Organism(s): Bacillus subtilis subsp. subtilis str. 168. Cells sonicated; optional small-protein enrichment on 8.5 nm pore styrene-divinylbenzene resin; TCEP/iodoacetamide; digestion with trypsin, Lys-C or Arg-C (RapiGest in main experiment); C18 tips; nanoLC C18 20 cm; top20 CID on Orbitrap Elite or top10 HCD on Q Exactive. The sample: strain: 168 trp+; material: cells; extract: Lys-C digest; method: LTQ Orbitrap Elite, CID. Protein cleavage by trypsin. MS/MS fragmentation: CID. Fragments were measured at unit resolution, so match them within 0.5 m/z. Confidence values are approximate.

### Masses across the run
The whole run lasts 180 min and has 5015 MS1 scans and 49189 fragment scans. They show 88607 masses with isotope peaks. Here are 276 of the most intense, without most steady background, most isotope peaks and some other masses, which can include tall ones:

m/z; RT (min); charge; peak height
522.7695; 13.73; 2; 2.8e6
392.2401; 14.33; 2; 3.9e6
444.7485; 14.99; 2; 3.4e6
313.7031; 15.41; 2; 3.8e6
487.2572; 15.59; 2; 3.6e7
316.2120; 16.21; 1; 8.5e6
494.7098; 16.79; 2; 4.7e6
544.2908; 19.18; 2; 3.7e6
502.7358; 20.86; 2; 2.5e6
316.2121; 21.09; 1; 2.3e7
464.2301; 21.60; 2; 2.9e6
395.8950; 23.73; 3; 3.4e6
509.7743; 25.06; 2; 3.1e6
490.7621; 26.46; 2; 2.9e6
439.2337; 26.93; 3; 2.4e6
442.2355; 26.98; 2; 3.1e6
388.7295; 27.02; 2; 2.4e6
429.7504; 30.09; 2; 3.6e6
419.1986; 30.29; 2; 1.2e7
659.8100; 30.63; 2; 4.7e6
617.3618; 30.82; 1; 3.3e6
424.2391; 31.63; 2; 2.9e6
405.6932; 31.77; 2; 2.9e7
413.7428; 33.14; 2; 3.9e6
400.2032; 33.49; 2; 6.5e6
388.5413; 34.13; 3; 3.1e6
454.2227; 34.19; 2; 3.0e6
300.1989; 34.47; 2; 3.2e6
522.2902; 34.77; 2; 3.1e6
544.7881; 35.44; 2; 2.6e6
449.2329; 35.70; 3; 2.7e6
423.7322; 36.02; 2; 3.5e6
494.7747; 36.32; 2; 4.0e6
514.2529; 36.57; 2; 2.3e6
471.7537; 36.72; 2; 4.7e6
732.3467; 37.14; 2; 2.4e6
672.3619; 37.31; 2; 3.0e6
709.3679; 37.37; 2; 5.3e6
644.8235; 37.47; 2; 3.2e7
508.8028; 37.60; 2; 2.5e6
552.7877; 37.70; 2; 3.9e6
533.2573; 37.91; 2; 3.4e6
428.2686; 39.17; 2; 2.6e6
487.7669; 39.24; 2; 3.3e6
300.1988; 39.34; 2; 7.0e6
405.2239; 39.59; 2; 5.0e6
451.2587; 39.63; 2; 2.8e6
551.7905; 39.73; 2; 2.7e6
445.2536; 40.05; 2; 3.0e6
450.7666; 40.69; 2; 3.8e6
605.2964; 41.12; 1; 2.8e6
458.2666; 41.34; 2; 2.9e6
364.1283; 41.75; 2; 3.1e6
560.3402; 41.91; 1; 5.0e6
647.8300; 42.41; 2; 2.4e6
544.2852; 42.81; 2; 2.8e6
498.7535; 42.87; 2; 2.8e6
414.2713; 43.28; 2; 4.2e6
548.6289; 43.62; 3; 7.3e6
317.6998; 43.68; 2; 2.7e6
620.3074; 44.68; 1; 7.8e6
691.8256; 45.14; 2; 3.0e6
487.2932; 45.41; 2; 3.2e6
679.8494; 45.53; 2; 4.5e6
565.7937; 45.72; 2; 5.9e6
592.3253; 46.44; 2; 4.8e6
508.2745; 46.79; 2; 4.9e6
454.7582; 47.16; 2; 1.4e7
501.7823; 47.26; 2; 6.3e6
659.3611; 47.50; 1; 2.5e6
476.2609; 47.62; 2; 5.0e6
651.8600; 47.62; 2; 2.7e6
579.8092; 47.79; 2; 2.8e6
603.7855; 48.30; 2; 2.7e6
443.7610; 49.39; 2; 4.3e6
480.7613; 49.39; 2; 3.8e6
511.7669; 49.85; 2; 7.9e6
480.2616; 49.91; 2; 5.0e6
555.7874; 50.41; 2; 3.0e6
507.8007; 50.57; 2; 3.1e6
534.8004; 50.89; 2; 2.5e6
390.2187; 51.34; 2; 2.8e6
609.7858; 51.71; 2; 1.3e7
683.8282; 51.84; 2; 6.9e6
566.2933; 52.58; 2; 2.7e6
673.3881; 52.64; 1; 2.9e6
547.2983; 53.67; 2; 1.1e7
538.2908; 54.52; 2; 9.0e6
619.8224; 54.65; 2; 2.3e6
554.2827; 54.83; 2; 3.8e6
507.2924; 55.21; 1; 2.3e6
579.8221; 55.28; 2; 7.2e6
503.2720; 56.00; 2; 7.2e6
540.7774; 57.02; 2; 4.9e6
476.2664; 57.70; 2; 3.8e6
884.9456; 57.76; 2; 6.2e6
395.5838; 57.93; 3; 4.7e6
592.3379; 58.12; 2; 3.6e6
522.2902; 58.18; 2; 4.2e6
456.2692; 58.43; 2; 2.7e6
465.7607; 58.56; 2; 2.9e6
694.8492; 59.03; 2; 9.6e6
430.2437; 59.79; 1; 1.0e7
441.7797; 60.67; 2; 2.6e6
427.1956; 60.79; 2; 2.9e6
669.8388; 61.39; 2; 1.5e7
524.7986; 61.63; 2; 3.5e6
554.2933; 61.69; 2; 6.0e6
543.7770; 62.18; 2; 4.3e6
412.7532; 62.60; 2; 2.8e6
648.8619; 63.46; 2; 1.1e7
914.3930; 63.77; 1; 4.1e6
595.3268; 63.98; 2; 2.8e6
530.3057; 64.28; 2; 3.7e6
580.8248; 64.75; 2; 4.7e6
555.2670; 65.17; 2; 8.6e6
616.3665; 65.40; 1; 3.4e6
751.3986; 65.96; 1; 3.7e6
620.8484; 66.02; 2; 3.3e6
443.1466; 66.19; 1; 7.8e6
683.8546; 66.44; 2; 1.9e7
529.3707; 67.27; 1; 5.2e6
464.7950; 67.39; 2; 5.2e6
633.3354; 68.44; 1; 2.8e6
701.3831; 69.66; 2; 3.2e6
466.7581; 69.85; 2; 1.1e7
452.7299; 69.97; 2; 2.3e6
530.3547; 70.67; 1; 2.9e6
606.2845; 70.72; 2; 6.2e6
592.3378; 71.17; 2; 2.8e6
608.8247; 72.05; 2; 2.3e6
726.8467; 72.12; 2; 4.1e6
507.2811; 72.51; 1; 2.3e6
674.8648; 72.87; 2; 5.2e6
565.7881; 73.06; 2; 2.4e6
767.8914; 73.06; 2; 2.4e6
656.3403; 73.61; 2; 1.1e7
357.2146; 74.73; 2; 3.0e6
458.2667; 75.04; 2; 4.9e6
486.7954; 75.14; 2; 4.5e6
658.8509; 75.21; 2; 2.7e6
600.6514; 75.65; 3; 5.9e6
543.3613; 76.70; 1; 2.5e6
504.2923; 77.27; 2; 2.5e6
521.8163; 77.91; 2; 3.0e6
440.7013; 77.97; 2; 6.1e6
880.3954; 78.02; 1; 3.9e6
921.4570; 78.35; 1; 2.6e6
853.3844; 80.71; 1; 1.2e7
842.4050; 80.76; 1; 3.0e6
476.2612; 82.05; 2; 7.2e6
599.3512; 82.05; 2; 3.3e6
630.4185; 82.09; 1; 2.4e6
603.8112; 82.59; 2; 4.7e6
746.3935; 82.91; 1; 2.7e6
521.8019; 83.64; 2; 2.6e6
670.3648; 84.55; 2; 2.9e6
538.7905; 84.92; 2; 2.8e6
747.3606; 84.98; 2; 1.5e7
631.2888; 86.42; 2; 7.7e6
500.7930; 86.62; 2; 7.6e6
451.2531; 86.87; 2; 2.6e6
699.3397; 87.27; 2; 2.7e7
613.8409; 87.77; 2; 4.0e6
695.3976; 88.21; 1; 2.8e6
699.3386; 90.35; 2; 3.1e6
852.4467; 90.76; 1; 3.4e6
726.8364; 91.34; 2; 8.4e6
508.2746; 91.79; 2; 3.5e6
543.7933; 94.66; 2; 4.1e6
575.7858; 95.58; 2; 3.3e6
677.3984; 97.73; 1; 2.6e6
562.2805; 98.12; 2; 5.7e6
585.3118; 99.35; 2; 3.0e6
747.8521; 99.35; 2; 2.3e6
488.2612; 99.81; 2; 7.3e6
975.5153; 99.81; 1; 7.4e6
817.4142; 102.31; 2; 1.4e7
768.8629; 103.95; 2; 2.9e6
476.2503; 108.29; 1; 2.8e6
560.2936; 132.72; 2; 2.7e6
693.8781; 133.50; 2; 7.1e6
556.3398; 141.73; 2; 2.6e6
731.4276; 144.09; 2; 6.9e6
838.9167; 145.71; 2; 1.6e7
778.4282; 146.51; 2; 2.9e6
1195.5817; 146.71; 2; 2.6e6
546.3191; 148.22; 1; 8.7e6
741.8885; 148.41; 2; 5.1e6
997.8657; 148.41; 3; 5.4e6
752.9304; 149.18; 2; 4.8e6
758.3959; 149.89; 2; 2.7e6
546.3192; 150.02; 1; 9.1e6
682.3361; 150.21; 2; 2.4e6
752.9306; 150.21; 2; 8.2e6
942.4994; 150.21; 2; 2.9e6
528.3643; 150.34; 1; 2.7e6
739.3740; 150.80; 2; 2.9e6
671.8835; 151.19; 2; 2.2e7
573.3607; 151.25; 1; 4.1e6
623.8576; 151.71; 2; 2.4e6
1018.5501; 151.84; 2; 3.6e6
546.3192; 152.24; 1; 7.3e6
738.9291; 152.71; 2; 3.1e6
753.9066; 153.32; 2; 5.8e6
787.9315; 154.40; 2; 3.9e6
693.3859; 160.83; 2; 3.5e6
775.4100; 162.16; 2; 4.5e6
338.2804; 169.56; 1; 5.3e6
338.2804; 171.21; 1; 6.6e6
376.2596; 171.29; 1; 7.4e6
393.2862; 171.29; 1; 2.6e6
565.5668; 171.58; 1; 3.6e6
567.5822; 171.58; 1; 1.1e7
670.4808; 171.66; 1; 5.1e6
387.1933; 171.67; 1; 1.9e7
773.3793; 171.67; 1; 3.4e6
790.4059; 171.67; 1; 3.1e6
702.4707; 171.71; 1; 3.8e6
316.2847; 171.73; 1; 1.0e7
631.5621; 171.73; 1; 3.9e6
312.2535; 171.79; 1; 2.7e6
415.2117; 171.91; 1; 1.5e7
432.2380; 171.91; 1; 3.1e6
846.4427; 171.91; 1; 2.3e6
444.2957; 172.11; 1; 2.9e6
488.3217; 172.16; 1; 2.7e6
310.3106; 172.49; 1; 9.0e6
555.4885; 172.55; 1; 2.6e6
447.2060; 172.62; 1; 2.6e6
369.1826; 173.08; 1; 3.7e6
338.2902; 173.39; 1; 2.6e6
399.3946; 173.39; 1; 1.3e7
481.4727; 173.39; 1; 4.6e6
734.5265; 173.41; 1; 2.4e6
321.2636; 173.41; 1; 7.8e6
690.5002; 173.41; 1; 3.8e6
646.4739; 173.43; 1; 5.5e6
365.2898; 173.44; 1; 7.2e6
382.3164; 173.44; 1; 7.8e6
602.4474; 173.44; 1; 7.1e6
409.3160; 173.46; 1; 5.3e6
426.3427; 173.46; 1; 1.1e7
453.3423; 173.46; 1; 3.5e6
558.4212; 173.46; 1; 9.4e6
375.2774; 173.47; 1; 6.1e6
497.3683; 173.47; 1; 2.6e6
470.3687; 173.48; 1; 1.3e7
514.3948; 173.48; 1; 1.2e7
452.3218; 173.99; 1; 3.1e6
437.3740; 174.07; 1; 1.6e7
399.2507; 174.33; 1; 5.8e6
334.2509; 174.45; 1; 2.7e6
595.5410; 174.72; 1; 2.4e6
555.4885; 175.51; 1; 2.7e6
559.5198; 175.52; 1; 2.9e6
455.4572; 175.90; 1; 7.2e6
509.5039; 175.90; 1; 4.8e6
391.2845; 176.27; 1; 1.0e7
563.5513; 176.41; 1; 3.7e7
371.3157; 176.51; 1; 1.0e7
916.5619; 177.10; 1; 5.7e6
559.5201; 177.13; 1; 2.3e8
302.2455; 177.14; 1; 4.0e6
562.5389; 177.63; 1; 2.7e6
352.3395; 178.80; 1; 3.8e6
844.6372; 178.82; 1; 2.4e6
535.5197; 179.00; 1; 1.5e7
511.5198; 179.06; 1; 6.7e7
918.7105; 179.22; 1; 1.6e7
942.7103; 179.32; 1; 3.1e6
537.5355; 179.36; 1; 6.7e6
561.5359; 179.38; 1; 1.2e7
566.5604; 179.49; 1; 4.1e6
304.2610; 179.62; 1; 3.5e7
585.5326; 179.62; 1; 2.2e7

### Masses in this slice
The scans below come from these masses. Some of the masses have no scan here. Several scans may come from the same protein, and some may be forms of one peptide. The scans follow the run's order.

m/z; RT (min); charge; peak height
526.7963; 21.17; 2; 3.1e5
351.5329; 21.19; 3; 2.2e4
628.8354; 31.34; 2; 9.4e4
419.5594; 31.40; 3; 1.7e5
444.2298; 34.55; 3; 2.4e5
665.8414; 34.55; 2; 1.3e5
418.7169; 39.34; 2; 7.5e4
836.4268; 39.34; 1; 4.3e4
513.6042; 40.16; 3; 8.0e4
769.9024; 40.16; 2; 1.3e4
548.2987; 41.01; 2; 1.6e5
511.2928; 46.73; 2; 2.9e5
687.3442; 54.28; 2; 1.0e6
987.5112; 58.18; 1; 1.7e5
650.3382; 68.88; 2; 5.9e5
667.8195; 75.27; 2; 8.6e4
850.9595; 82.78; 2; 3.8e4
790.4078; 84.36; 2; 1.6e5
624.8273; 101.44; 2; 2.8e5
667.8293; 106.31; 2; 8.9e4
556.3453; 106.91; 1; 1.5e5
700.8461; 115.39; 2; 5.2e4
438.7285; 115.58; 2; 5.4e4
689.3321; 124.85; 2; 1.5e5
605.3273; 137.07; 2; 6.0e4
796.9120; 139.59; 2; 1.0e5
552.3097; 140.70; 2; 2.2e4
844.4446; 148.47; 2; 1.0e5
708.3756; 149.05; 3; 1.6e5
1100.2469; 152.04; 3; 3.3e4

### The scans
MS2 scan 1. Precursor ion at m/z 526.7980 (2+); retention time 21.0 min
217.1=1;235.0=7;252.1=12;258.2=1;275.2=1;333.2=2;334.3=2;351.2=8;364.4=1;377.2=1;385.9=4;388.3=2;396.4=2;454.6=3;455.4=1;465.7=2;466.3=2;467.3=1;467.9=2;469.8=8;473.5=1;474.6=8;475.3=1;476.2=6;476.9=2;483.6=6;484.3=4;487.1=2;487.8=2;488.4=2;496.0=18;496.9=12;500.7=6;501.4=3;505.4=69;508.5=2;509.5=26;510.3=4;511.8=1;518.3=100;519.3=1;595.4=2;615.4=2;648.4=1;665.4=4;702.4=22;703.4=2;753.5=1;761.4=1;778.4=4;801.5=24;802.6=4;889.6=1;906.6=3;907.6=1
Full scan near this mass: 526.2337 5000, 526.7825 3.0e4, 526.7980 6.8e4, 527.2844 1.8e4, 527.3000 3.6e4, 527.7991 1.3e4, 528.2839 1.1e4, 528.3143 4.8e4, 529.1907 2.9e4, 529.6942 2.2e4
Sequence: NHVSNILQK
P(correct): 0.99
Annotated peaks:
* 235.0 = b2-NH3
* 252.1 = b2
* 351.2 = b3
* 469.8 = y8²⁺
* 484.3 = y4-NH3
* 501.4 = y4
* 665.4 = b6
* 702.4 = y6
* 703.4 = y6 13C
* 778.4 = b7
* 801.5 = y7
* 802.6 = y7 13C
* 906.6 = b8
* 907.6 = b8 13C

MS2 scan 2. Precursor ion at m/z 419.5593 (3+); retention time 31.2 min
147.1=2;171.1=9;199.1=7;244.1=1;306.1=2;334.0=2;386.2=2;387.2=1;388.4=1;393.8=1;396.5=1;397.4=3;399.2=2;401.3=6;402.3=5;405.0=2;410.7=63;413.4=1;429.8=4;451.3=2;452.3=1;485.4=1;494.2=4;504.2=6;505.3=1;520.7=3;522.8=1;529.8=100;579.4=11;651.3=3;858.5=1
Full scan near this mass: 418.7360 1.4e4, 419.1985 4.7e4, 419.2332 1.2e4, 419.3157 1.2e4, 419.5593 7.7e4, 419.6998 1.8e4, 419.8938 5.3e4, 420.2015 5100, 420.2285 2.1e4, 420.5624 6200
Sequence: VVAEGGSYLHPK
P(correct): 0.99
Annotated peaks:
* 171.1 = a2
* 199.1 = b2
* 401.3 = y7²⁺
* 520.7 = y10-H2O²⁺
* 529.8 = y10²⁺
* 579.4 = y11²⁺

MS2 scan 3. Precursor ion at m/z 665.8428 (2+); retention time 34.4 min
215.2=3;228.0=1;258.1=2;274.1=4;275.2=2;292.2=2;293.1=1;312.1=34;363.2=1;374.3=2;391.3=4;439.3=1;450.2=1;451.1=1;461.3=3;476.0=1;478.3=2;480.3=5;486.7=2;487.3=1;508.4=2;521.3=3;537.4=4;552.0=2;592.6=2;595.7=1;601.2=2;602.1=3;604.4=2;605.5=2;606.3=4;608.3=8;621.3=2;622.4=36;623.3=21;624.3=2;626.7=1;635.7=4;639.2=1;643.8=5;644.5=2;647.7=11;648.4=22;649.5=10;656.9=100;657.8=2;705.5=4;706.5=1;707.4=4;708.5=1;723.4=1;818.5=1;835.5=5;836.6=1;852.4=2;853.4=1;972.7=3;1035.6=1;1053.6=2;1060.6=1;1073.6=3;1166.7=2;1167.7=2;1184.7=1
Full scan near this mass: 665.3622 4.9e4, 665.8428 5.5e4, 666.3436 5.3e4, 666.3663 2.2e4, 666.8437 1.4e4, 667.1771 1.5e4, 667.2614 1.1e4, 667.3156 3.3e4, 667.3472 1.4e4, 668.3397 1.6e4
Sequence: EQTHQVFSNLK
P(correct): 0.99
Annotated peaks:
* 258.1 = b2
* 374.3 = y3
* 461.3 = y4
* 537.4 = y9²⁺
* 606.3 = b5-H2O
* 608.3 = y5
* 656.9 = precursor-H2O²⁺
* 705.5 = b6-H2O
* 706.5 = b6-H2O 13C
* 707.4 = y6
* 708.5 = y6 13C
* 835.5 = y7
* 836.6 = y7 13C
* 852.4 = b7-H2O
* 1073.6 = y9

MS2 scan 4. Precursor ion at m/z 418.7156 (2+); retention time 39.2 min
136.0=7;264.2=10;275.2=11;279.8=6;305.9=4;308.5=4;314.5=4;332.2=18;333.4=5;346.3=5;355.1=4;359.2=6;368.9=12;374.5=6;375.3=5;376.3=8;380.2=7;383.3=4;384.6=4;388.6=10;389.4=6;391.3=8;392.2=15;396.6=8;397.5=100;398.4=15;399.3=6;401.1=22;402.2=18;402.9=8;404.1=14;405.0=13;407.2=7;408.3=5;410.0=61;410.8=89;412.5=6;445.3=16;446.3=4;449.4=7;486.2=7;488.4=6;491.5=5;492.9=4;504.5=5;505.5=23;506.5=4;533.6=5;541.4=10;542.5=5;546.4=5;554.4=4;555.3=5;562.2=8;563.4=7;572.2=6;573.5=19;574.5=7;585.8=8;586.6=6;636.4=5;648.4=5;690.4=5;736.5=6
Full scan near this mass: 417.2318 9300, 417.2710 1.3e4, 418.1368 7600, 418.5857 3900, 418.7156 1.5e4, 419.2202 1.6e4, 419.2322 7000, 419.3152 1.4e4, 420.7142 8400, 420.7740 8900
Sequence: (+43.01)-GYQIGGAK
P(correct): 0.85
Other possibilities: other - 0.15
Annotated peaks:
* 136.0 = imm. Y
* 264.2 = b2
* 275.2 = y3
* 332.2 = y4
* 368.9 = y7²⁺
* 392.2 = b3
* 410.0 = precursor-H2O²⁺
* 445.3 = y5
* 446.3 = y5 13C
* 562.2 = b5
* 573.5 = y6
* 574.5 = y6 13C
* 690.4 = b7
* 736.5 = y7

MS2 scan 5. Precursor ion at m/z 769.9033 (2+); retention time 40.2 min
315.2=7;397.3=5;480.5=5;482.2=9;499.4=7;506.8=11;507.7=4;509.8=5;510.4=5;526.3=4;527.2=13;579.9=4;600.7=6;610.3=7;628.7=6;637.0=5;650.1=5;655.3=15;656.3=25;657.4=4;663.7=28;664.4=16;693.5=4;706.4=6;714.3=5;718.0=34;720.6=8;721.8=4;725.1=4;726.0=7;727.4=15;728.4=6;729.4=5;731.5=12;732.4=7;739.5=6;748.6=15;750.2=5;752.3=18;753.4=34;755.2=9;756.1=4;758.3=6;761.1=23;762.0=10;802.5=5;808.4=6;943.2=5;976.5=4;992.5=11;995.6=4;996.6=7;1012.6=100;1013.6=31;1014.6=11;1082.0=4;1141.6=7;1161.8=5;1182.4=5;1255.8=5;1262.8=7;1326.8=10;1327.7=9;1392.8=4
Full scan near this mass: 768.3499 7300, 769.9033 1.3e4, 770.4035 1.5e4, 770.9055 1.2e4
Sequence: VLANEPLANHTTMK
P(correct): 0.99
Annotated peaks:
* 480.5 = y4
* 499.4 = a5
* 506.8 = y9²⁺
* 510.4 = b5-NH3
* 527.2 = b5
* 663.7 = y12²⁺
* 714.3 = y6-NH3
* 731.5 = y6
* 732.4 = y6 13C
* 761.1 = precursor-H2O²⁺
* 802.5 = y7
* 808.4 = b8
* 995.6 = y9-NH3
* 1012.6 = y9
* 1013.6 = y9 13C
* 1141.6 = y10
* 1255.8 = y11
* 1326.8 = y12
* 1327.7 = y12 13C
* 1392.8 = b13

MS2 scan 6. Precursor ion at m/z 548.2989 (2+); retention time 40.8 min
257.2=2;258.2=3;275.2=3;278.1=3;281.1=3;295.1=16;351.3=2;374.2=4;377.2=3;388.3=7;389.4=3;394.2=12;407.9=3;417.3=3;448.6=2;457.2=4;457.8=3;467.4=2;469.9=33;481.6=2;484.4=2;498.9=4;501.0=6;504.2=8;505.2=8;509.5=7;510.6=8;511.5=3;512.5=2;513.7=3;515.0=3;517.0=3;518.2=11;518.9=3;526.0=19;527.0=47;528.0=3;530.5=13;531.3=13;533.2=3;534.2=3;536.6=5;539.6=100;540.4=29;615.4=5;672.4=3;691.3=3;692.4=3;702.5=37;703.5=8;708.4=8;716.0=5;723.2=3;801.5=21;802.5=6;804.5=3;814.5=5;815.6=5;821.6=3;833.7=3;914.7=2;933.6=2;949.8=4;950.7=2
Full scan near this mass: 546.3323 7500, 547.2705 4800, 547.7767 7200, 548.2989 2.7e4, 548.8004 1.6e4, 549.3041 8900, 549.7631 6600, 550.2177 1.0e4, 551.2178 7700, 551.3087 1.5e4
Against scan 1, this peptide measures about 43.00 Da heavier. The peaks in common include that scan's y6, y7 and y8²⁺. Moved by the same mass: that scan's b2 to 295.1, b3 to 394.2, b6 to 708.4, b7 to 821.6.
Sequence: (+43.01)-NHVSNILQK
P(correct): 0.85
Other possibilities: other - 0.15
Annotated peaks:
* 257.2 = y2-H2O
* 258.2 = y2-NH3
* 275.2 = y2
* 278.1 = b2-NH3
* 295.1 = b2
* 377.2 = b3-NH3
* 388.3 = y3
* 394.2 = b3
* 469.9 = y8²⁺
* 484.4 = y4-NH3
* 539.6 = precursor-H2O²⁺
* 615.4 = y5
* 691.3 = b6-NH3
* 702.5 = y6
* 703.5 = y6 13C
* 708.4 = b6
* 801.5 = y7
* 802.5 = y7 13C
* 804.5 = b7-NH3
* 821.6 = b7

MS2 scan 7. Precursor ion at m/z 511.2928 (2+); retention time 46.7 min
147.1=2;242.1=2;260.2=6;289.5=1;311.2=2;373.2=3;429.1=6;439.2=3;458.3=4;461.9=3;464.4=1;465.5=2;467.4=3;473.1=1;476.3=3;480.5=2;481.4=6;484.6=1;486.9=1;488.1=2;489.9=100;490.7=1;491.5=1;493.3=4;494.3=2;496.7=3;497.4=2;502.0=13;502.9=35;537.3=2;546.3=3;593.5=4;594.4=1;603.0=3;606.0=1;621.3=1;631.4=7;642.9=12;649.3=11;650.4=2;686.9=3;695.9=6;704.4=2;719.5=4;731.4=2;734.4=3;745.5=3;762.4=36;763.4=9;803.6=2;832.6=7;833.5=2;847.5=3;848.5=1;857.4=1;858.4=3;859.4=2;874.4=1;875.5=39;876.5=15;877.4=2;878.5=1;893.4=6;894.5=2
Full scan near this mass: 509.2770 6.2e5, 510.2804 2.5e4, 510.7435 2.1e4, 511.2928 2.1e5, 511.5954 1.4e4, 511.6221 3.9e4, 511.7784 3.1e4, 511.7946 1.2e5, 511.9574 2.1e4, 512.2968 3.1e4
Sequence: (+43.01)-TGARGYLLK
P(correct): 0.90
Annotated peaks:
* 147.1 = y1
* 260.2 = y2
* 373.2 = y3
* 458.3 = a5
* 502.0 = precursor-H2O²⁺
* 593.5 = y5
* 594.4 = y5 13C
* 631.4 = b6-H2O
* 649.3 = b6
* 650.4 = b6 13C
* 734.4 = a7
* 745.5 = b7-NH3
* 762.4 = b7
* 763.4 = b7 13C
* 847.5 = a8
* 858.4 = b8-NH3
* 859.4 = b8-NH3 13C
* 875.5 = b8
* 876.5 = b8 13C

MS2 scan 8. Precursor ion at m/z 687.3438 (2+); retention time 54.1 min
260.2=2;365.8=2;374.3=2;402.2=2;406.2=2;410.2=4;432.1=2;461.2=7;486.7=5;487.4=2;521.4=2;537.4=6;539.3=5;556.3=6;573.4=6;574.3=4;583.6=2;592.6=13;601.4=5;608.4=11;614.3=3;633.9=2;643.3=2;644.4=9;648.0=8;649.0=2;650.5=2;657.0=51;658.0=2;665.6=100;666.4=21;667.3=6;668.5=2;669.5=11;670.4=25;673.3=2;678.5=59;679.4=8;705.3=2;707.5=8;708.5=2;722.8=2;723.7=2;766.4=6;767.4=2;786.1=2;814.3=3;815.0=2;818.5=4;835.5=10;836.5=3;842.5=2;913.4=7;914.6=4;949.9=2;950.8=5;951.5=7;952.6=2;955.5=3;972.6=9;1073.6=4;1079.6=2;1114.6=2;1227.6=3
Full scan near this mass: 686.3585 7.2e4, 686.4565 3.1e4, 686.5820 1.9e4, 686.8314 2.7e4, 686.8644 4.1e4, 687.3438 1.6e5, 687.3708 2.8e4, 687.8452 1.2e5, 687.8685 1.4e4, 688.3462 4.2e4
Compared with scan 3, this peptide measures about 43.00 Da heavier. Shared peaks include scan 3's y4, y5, y6, y7, y9 and y9²⁺.
Sequence: (+43.01)-EQTHQVFSNLK
P(correct): 0.85
Other possibilities: other - 0.15
Annotated peaks:
* 260.2 = y2
* 402.2 = b3
* 461.2 = y4
* 486.7 = y8²⁺
* 537.4 = y9²⁺
* 539.3 = b4
* 601.4 = y10²⁺
* 608.4 = y5
* 667.3 = b5
* 678.5 = precursor-H2O²⁺
* 707.5 = y6
* 708.5 = y6 13C
* 766.4 = b6
* 767.4 = b6 13C
* 818.5 = y7-NH3
* 835.5 = y7
* 836.5 = y7 13C
* 913.4 = b7
* 914.6 = b7 13C
* 955.5 = y8-NH3
* 972.6 = y8
* 1073.6 = y9
* 1114.6 = b9
* 1227.6 = b10

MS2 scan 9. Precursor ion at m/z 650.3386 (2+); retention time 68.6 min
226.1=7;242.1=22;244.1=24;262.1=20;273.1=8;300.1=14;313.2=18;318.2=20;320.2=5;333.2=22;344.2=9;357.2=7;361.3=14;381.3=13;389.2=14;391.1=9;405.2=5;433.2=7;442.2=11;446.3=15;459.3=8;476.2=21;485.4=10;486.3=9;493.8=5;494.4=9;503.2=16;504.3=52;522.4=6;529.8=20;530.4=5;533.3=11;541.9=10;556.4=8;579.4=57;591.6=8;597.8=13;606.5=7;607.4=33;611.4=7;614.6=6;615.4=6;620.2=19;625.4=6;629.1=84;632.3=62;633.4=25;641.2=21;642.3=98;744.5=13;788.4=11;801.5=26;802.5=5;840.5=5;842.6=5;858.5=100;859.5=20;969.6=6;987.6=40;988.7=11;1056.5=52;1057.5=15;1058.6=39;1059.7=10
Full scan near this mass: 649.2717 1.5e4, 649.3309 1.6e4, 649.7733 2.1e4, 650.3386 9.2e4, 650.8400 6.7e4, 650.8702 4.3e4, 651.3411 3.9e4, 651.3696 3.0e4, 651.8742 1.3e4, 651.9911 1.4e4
Against scan 2, this peptide measures about 43.01 Da heavier. Shared peaks include scan 2's y10²⁺ and y11²⁺. Moved by the same mass: scan 2's b2 to 242.1.
Sequence: (+43.01)-VVAEGGSYLHPK
P(correct): 0.85
Other possibilities: other - 0.15
Annotated peaks:
* 226.1 = y2-H2O
* 242.1 = b2
* 244.1 = y2
* 313.2 = b3
* 381.3 = y3
* 442.2 = b4
* 494.4 = y4 or y9²⁺
* 529.8 = y10²⁺
* 556.4 = b6
* 579.4 = y11²⁺
* 625.4 = b7-H2O
* 642.3 = precursor-NH3²⁺
* 744.5 = y6
* 788.4 = b8-H2O
* 801.5 = y7
* 802.5 = y7 13C
* 840.5 = y8-H2O
* 858.5 = y8
* 859.5 = y8 13C
* 969.6 = y9-H2O
* 987.6 = y9
* 988.7 = y9 13C
* 1056.5 = b10
* 1057.5 = b10 13C
* 1058.6 = y10
* 1059.7 = y10 13C

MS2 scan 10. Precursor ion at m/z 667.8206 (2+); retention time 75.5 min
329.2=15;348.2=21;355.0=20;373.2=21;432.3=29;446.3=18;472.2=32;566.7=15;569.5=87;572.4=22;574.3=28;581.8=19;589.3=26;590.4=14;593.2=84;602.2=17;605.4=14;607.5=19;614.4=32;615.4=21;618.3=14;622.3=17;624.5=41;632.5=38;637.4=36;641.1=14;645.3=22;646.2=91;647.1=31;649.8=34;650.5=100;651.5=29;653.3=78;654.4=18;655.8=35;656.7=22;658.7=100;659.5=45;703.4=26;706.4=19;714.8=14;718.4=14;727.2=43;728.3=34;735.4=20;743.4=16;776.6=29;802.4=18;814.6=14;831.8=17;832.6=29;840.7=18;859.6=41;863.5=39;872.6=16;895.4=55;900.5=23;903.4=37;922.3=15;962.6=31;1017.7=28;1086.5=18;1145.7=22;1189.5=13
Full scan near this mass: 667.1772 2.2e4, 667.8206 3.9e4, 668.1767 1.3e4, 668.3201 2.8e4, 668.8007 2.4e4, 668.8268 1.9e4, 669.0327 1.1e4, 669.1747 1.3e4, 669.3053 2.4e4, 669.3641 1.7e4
Sequence: (+43.01)-ESIVQQMQSNK
P(correct): 0.85
Other possibilities: other - 0.15
Annotated peaks:
* 348.2 = y3
* 373.2 = b3
* 432.3 = y7²⁺
* 472.2 = b4
* 581.8 = y10²⁺
* 589.3 = y5-H2O
* 607.5 = y5
* 658.7 = precursor-H2O²⁺
* 718.4 = y6-NH3
* 735.4 = y6
* 859.6 = b7
* 863.5 = y7
* 962.6 = y8
* 1145.7 = y10-NH3

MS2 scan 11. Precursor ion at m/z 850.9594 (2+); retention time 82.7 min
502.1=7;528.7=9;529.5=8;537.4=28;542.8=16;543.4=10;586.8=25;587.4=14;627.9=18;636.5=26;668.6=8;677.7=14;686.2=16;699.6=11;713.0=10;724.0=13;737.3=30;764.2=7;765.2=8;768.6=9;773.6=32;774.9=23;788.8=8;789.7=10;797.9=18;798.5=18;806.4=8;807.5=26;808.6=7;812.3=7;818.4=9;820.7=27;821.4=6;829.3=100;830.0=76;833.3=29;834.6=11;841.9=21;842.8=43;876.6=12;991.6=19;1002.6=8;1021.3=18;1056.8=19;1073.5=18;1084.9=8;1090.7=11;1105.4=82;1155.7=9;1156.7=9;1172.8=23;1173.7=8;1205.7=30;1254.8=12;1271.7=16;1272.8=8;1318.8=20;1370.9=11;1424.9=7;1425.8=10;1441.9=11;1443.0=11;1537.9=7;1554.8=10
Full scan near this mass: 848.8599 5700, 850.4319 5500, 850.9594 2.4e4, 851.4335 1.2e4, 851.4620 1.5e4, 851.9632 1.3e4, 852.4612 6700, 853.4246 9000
Sequence: (+43.01)-MNVNDRTQAVVVAIK
P(correct): 0.80
Other possibilities: other - 0.20
Annotated peaks:
* 686.2 = b12²⁺
* 699.6 = y7
* 764.2 = y14²⁺
* 773.6 = b6
* 841.9 = precursor-H2O²⁺
* 1002.6 = b8
* 1073.5 = b9
* 1084.9 = y10
* 1155.7 = b10-NH3
* 1172.8 = b10
* 1173.7 = b10 13C
* 1254.8 = b11-NH3
* 1271.7 = b11
* 1272.8 = b11 13C
* 1370.9 = b12
* 1424.9 = b13-NH3
* 1441.9 = b13
* 1443.0 = b13 13C
* 1537.9 = b14-NH3
* 1554.8 = b14

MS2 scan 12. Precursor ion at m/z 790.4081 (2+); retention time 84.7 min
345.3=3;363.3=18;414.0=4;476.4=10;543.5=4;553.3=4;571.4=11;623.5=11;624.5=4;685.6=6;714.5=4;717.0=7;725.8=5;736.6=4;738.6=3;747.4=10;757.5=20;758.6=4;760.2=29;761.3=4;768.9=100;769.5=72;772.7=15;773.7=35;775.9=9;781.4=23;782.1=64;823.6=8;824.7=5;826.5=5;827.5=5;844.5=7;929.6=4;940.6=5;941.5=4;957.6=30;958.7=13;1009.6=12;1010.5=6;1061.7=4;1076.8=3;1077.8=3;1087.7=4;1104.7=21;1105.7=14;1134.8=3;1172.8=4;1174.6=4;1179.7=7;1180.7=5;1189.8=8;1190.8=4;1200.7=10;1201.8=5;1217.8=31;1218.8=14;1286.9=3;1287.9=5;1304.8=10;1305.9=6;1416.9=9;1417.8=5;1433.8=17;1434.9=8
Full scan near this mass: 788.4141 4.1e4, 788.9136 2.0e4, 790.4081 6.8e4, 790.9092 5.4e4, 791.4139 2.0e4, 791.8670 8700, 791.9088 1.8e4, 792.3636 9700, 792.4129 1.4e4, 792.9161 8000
Sequence: (+43.01)-SNRGIGESLFISEK
P(correct): 0.80
Other possibilities: other - 0.20
Annotated peaks:
* 345.3 = y3-H2O
* 363.3 = y3
* 476.4 = y4
* 543.5 = a5
* 553.3 = b5-H2O
* 571.4 = b5
* 623.5 = y5
* 624.5 = y5 13C
* 736.6 = y6
* 757.5 = b7
* 758.6 = b7 13C
* 781.4 = precursor-H2O²⁺
* 823.6 = y7
* 824.7 = y7 13C
* 826.5 = b8-H2O
* 827.5 = b8-NH3
* 844.5 = b8
* 929.6 = a9
* 940.6 = b9-NH3
* 941.5 = b9-NH3 13C
* 957.6 = b9
* 958.7 = b9 13C
* 1009.6 = y9
* 1010.5 = y9 13C
* 1087.7 = b10-NH3
* 1104.7 = b10
* 1179.7 = y11
* 1180.7 = y11 13C
* 1200.7 = b11-NH3
* 1201.8 = b11-NH3 13C
* 1217.8 = b11
* 1218.8 = b11 13C
* 1286.9 = b12-H2O
* 1304.8 = b12
* 1305.9 = b12 13C
* 1416.9 = b13-NH3
* 1417.8 = b13-NH3 13C
* 1433.8 = b13
* 1434.9 = b13 13C

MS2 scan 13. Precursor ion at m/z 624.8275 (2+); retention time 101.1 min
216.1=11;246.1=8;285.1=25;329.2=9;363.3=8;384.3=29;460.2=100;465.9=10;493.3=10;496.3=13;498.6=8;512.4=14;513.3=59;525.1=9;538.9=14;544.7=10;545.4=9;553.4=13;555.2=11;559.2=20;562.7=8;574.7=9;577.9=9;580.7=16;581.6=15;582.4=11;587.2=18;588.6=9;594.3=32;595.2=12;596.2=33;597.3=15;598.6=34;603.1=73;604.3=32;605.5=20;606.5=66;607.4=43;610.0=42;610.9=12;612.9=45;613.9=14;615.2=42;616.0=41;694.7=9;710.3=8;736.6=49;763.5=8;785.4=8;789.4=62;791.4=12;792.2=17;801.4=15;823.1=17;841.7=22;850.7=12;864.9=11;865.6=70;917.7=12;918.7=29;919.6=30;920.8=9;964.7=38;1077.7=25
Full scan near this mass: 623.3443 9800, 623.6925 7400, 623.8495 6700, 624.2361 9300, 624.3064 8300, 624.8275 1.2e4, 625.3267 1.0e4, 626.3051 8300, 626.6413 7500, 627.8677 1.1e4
Sequence: (+43.01)-QLVELYPESK
P(correct): 0.90
Annotated peaks:
* 216.1 = y2-H2O
* 285.1 = b2
* 363.3 = y3
* 384.3 = b3
* 460.2 = y4
* 496.3 = b4-NH3
* 513.3 = b4
* 736.6 = y6
* 789.4 = b6
* 865.6 = y7
* 964.7 = y8
* 1077.7 = y9

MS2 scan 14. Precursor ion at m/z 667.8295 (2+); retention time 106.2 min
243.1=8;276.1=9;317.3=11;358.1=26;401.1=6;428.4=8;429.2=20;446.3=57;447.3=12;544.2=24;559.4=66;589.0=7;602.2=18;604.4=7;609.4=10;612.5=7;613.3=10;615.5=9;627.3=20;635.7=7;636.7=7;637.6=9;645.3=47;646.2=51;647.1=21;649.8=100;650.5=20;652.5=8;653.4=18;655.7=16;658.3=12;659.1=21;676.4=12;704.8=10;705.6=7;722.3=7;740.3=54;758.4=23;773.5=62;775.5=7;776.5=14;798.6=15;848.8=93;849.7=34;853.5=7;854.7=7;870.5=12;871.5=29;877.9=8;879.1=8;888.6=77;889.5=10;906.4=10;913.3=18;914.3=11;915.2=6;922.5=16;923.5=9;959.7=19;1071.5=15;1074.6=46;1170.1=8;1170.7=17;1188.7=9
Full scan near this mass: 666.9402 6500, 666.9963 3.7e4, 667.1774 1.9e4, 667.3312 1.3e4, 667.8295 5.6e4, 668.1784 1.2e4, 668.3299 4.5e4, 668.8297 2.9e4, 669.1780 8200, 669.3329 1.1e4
Sequence: EMDADTLIEAVK
P(correct): 0.99
Annotated peaks:
* 243.1 = b2-H2O
* 317.3 = y3
* 358.1 = b3-H2O
* 428.4 = y4-H2O
* 429.2 = y4-NH3 or b4-H2O
* 446.3 = y4
* 544.2 = b5-H2O
* 559.4 = y5
* 645.3 = b6-H2O
* 659.1 = precursor-H2O²⁺
* 758.4 = b7-H2O
* 773.5 = y7
* 776.5 = b7
* 870.5 = y8-H2O
* 871.5 = y8-NH3 or b8-H2O
* 888.6 = y8
* 1071.5 = b10-H2O
* 1074.6 = y10

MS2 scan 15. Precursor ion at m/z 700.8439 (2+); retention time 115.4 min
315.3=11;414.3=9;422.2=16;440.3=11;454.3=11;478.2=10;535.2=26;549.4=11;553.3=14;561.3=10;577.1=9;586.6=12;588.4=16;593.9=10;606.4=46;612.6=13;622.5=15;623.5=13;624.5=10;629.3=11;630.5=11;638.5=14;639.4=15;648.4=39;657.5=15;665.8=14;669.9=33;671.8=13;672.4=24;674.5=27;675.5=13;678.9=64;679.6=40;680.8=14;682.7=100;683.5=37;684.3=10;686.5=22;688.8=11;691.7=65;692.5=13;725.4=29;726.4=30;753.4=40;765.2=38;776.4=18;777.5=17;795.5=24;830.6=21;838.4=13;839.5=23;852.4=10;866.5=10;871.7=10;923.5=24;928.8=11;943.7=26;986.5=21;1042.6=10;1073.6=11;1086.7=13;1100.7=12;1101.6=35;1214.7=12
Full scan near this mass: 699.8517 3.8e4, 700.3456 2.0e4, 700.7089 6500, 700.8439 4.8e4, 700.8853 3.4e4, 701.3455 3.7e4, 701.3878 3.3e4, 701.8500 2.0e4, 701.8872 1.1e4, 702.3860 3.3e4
Sequence: (+43.01)-GTIYGLFGSNGSGK
P(correct): 0.35
Other possibilities: other - 0.65
Annotated peaks:
* 315.3 = b3
* 478.2 = b4
* 549.4 = y6
* 606.4 = y7
* 630.5 = b6-H2O
* 648.4 = b6
* 691.7 = precursor-H2O²⁺
* 753.4 = y8
* 795.5 = b7
* 852.4 = b8
* 866.5 = y9
* 923.5 = y10

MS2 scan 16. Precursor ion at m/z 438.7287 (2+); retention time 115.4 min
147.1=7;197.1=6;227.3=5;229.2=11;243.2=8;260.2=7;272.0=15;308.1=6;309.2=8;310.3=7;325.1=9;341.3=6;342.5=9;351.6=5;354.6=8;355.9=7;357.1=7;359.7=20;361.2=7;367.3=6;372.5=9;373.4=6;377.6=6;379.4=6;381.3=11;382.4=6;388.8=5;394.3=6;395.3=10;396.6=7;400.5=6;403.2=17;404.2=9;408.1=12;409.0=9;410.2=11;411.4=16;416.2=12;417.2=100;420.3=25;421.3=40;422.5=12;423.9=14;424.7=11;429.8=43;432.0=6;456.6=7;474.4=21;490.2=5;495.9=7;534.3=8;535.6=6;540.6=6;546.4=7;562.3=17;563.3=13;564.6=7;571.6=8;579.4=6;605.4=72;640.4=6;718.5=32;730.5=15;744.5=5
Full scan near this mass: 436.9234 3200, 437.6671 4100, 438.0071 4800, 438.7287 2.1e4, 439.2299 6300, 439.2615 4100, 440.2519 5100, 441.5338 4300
Sequence: (+43.01)-DIMDVIK
P(correct): 0.85
Other possibilities: other - 0.15
Annotated peaks:
* 147.1 = y1
* 260.2 = y2
* 341.3 = y3-H2O
* 359.7 = y6²⁺
* 403.2 = b3
* 429.8 = precursor-H2O²⁺
* 474.4 = y4
* 490.2 = a4
* 605.4 = y5
* 718.5 = y6
* 730.5 = b6

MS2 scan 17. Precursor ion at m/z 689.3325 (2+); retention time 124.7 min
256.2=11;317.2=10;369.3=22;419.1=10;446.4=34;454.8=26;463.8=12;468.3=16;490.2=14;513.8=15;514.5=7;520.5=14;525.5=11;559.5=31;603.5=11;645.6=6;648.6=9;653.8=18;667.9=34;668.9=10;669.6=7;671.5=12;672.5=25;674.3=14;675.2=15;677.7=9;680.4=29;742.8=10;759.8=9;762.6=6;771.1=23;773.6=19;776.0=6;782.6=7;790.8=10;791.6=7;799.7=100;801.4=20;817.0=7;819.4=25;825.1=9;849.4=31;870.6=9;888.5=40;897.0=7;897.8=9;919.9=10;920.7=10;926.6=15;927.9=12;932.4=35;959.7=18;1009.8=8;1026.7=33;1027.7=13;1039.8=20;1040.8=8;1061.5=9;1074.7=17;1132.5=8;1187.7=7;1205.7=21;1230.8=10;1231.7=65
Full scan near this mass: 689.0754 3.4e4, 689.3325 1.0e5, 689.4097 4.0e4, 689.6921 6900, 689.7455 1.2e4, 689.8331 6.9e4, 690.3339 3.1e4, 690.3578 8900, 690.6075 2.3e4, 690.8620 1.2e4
Compared with scan 14, this peptide measures about 43.01 Da heavier. Recurring here: that scan's y3, y4, y5, y7, y8 and y10. Moved by the same mass: scan 14's b7 to 819.4.
Sequence: (+43.01)-EMDADTLIEAVK
P(correct): 0.90
Annotated peaks:
* 317.2 = y3
* 419.1 = b3
* 446.4 = y4
* 490.2 = b4
* 559.5 = y5
* 603.5 = y11²⁺
* 672.5 = y6
* 680.4 = precursor-H2O²⁺
* 773.6 = y7
* 801.4 = b7-H2O
* 819.4 = b7
* 870.6 = y8-H2O
* 888.5 = y8
* 932.4 = b8
* 959.7 = y9
* 1061.5 = b9
* 1074.7 = y10
* 1132.5 = b10
* 1187.7 = y11-H2O
* 1205.7 = y11
* 1231.7 = b11

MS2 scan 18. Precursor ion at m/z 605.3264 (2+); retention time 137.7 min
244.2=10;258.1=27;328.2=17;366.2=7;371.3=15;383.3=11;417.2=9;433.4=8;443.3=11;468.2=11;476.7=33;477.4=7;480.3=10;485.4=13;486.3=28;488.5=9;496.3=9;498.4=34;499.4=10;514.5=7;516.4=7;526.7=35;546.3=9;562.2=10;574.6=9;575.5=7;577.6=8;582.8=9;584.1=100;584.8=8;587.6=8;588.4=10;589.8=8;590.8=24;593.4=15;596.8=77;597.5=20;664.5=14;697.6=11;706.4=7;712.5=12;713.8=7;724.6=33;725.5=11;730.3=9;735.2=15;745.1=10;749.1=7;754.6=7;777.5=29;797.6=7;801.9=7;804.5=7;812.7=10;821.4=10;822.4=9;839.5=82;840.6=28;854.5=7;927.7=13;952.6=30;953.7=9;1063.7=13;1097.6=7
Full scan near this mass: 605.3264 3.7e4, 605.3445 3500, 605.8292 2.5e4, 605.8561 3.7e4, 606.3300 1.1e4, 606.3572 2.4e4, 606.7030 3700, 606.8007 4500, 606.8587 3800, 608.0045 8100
Sequence: (+43.01)-DVLDLIDHVK
P(correct): 0.85
Other possibilities: other - 0.15
Annotated peaks:
* 258.1 = b2
* 366.2 = y3-NH3
* 371.3 = b3
* 383.3 = y3
* 468.2 = b4-H2O
* 476.7 = y8²⁺
* 480.3 = y4-H2O
* 486.3 = b4
* 498.4 = y4
* 499.4 = y4 13C
* 526.7 = y9²⁺
* 593.4 = y5-H2O
* 596.8 = precursor-H2O²⁺
* 706.4 = y6-H2O
* 712.5 = b6
* 724.6 = y6
* 725.5 = y6 13C
* 839.5 = y7
* 840.6 = y7 13C
* 952.6 = y8
* 953.7 = y8 13C
* 1063.7 = b9

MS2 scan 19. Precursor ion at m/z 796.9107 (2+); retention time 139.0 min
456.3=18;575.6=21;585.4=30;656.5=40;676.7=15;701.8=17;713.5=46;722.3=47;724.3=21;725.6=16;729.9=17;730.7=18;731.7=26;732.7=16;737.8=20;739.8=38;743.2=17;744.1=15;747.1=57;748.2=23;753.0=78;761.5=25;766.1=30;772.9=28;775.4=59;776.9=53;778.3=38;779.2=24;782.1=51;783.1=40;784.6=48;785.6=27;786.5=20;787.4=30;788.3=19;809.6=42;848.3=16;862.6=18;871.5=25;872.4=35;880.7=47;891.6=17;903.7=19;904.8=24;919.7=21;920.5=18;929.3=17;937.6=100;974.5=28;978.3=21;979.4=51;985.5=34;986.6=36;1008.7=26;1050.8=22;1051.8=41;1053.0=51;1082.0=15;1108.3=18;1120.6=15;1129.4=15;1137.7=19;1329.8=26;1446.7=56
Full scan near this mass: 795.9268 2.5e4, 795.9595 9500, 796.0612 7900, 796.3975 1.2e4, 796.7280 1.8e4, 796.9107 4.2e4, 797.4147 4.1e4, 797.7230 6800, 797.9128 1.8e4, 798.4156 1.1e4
Sequence: (+43.01)-AVLEEAGASFETVVK
P(correct): 0.80
Other possibilities: other - 0.20
Annotated peaks:
* 456.3 = b4
* 575.6 = y5
* 585.4 = b5
* 656.5 = b6
* 713.5 = b7
* 722.3 = y6
* 784.6 = b8
* 785.6 = b8 13C
* 809.6 = y7
* 862.6 = y8-H2O
* 871.5 = b9
* 880.7 = y8
* 919.7 = y9-H2O
* 937.6 = y9
* 1008.7 = y10
* 1120.6 = y11-NH3
* 1137.7 = y11
* 1329.8 = b13-H2O
* 1446.7 = b14

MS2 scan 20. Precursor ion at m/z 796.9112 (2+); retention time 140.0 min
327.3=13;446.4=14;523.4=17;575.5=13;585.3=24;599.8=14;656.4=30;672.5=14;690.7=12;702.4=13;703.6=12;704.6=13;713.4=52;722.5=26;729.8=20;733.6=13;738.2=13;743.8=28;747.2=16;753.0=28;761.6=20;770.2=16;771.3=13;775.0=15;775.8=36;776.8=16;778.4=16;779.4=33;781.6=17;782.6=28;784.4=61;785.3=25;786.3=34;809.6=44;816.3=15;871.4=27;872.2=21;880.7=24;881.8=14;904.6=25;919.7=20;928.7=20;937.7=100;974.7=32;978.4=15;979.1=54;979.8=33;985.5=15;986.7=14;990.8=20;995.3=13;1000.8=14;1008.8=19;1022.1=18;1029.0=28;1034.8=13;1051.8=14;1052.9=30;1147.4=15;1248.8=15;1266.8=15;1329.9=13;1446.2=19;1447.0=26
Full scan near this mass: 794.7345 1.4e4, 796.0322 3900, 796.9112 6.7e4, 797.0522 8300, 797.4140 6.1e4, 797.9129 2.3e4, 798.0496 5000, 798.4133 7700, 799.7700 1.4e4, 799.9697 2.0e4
Sequence: (+43.01)-AVLEEAGASFETVVK
P(correct): 0.90
Annotated peaks:
* 327.3 = b3
* 446.4 = y4
* 575.5 = y5
* 585.3 = b5
* 656.4 = b6
* 690.7 = y13²⁺
* 704.6 = y6-H2O
* 713.4 = b7
* 722.5 = y6
* 784.4 = b8
* 785.3 = b8 13C
* 809.6 = y7
* 871.4 = b9
* 880.7 = y8
* 881.8 = y8 13C
* 937.7 = y9
* 1008.8 = y10
* 1248.8 = b12 or y12-H2O
* 1266.8 = y12
* 1447.0 = b14

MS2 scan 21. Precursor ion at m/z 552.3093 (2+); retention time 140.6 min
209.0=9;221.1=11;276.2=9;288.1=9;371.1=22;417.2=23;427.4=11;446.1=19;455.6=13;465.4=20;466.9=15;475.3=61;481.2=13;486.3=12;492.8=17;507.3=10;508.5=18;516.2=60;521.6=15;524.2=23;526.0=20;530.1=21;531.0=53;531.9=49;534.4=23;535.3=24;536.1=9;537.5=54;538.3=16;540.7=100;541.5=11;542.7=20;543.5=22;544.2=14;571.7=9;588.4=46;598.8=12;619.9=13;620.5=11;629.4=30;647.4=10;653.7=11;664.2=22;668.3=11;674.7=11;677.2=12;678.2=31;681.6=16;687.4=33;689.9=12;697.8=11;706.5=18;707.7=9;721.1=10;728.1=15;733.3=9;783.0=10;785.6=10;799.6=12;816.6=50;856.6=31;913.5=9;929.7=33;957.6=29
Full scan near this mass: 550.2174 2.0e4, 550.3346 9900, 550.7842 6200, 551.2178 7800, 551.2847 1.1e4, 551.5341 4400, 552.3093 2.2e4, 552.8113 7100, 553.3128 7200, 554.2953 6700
Sequence: (+43.01)-MIEVLNLTK
P(correct): 0.90
Annotated peaks:
* 288.1 = b2
* 417.2 = b3
* 465.4 = y8²⁺
* 475.3 = y4
* 516.2 = b4
* 543.5 = precursor-H2O²⁺
* 588.4 = y5
* 629.4 = b5
* 687.4 = y6
* 816.6 = y7
* 856.6 = b7
* 929.7 = y8
* 957.6 = b8

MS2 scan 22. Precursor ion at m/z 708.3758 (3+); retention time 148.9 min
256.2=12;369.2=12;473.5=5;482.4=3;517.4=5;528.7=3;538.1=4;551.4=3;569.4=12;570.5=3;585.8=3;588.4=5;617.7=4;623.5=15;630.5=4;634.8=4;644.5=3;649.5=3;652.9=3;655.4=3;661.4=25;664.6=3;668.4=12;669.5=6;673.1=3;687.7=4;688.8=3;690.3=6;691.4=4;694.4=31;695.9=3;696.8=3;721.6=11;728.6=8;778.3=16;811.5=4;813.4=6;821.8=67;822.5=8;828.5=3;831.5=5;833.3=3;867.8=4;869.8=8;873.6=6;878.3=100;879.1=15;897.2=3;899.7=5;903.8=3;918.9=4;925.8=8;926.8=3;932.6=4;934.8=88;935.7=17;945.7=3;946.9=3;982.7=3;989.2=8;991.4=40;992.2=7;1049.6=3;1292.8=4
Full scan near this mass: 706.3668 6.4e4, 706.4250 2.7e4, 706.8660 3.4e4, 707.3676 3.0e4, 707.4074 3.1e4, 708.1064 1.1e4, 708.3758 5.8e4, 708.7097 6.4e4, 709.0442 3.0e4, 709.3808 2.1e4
Sequence: (+43.01)-VIILSIHDDENYVTHALK
P(correct): 0.85
Other possibilities: other - 0.15
Annotated peaks:
* 256.2 = b2
* 369.2 = b3
* 482.4 = b4
* 538.1 = y9²⁺
* 569.4 = y5 or b5
* 623.5 = y16³⁺
* 652.9 = y11²⁺
* 661.4 = y17³⁺
* 668.4 = y6
* 669.5 = y6 13C
* 721.6 = y12²⁺
* 728.6 = b12²⁺
* 778.3 = y13²⁺ or b13²⁺
* 821.8 = y14²⁺
* 828.5 = b14²⁺
* 831.5 = y7
* 878.3 = y15²⁺
* 897.2 = b15²⁺
* 925.8 = y16-H2O²⁺
* 932.6 = b16²⁺
* 934.8 = y16²⁺
* 989.2 = b17²⁺
* 991.4 = y17²⁺
* 1049.6 = b9
* 1292.8 = b11

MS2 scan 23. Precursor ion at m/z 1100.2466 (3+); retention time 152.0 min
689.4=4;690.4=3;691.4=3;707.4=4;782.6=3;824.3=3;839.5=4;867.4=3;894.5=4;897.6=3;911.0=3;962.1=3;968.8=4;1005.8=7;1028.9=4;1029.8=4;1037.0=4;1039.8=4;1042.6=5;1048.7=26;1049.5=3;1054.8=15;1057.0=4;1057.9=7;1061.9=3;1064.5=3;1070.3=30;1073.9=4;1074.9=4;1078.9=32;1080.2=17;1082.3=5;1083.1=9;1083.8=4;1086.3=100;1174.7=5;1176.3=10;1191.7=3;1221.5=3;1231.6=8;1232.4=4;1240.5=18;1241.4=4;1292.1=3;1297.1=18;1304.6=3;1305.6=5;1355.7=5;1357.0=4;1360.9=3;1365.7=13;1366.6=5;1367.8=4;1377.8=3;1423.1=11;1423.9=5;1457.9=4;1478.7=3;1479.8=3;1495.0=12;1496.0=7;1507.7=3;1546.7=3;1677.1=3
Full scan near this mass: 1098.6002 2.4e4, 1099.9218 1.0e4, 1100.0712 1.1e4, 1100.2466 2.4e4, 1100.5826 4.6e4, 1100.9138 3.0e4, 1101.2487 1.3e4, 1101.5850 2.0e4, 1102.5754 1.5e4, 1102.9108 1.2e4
Sequence: (+43.01)-LGAGLDHLELEGEQVTVGGGYSVVRLATSLSK
P(correct): 0.35
Other possibilities: other - 0.65
Annotated peaks:
* 707.4 = b7
* 897.6 = y18²⁺
* 1048.7 = y31³⁺
* 1054.8 = y21²⁺
* 1070.3 = b21²⁺
* 1073.9 = y10
* 1191.7 = b11
* 1240.5 = y24²⁺
* 1297.1 = y25²⁺
* 1365.7 = y26²⁺
* 1377.8 = b13
* 1423.1 = y27²⁺
* 1495.0 = y15
* 1496.0 = y15 13C

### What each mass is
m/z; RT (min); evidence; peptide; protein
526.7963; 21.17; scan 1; NHVSNILQK; degU
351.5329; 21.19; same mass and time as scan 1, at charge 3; NHVSNILQK; degU
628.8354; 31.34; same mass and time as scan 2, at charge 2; VVAEGGSYLHPK; degU
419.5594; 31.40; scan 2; VVAEGGSYLHPK; degU
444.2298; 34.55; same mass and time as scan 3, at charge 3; EQTHQVFSNLK; ridA
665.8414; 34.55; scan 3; EQTHQVFSNLK; ridA
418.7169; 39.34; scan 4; (+43.01)-GYQIGGAK; murB
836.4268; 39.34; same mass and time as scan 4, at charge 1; (+43.01)-GYQIGGAK; murB
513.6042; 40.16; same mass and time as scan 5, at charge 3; VLANEPLANHTTMK; murB
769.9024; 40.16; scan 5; VLANEPLANHTTMK; murB
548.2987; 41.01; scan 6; (+43.01)-NHVSNILQK; degU
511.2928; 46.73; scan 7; (+43.01)-TGARGYLLK; degU
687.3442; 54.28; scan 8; (+43.01)-EQTHQVFSNLK; ridA
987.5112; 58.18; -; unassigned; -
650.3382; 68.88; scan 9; (+43.01)-VVAEGGSYLHPK; degU
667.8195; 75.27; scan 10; (+43.01)-ESIVQQMQSNK; murB
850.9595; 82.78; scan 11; (+43.01)-MNVNDRTQAVVVAIK (uncertain); degU, if the peptide is right
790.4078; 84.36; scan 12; (+43.01)-SNRGIGESLFISEK (uncertain); degU, if the peptide is right
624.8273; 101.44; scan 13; (+43.01)-QLVELYPESK; degU
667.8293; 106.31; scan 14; EMDADTLIEAVK; degU
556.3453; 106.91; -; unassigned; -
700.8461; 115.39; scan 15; (+43.01)-GTIYGLFGSNGSGK (only a guess); yybJ, if the peptide is right
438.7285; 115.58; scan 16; (+43.01)-DIMDVIK; murB
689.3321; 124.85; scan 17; (+43.01)-EMDADTLIEAVK; degU
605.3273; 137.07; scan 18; (+43.01)-DVLDLIDHVK; murB
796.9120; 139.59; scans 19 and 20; (+43.01)-AVLEEAGASFETVVK; ridA
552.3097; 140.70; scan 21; (+43.01)-MIEVLNLTK; yybJ
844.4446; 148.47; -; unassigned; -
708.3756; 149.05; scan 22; (+43.01)-VIILSIHDDENYVTHALK; degU
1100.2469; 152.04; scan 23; (+43.01)-LGAGLDHLELEGEQVTVGGGYSVVRLATSLSK (only a guess); murB, if the peptide is right

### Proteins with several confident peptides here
- Scans 1, 2, 6, 7, 9, 13, 14, 17 and 22: 6 peptides of Transcriptional regulatory protein DegU (degU, P13800). These scans cover residues 70-130 and 199-207 of its 229 residues. Scans 11 and 12 may belong here too.
- Scans 3, 8 and 20: 2 peptides of 2-iminobutanoate/2-iminopropanoate deaminase (ridA, P37552). These scans cover residues 48-73 of its 125 residues. Scan 19 may belong here too.
- Scans 4, 5, 10, 16 and 18: 5 peptides of UDP-N-acetylenolpyruvoylglucosamine reductase (murB, P18579). These scans cover residues 16-29, 48-54, 199-209, 246-253 and 272-281 of its 303 residues. Scan 23 may belong here too.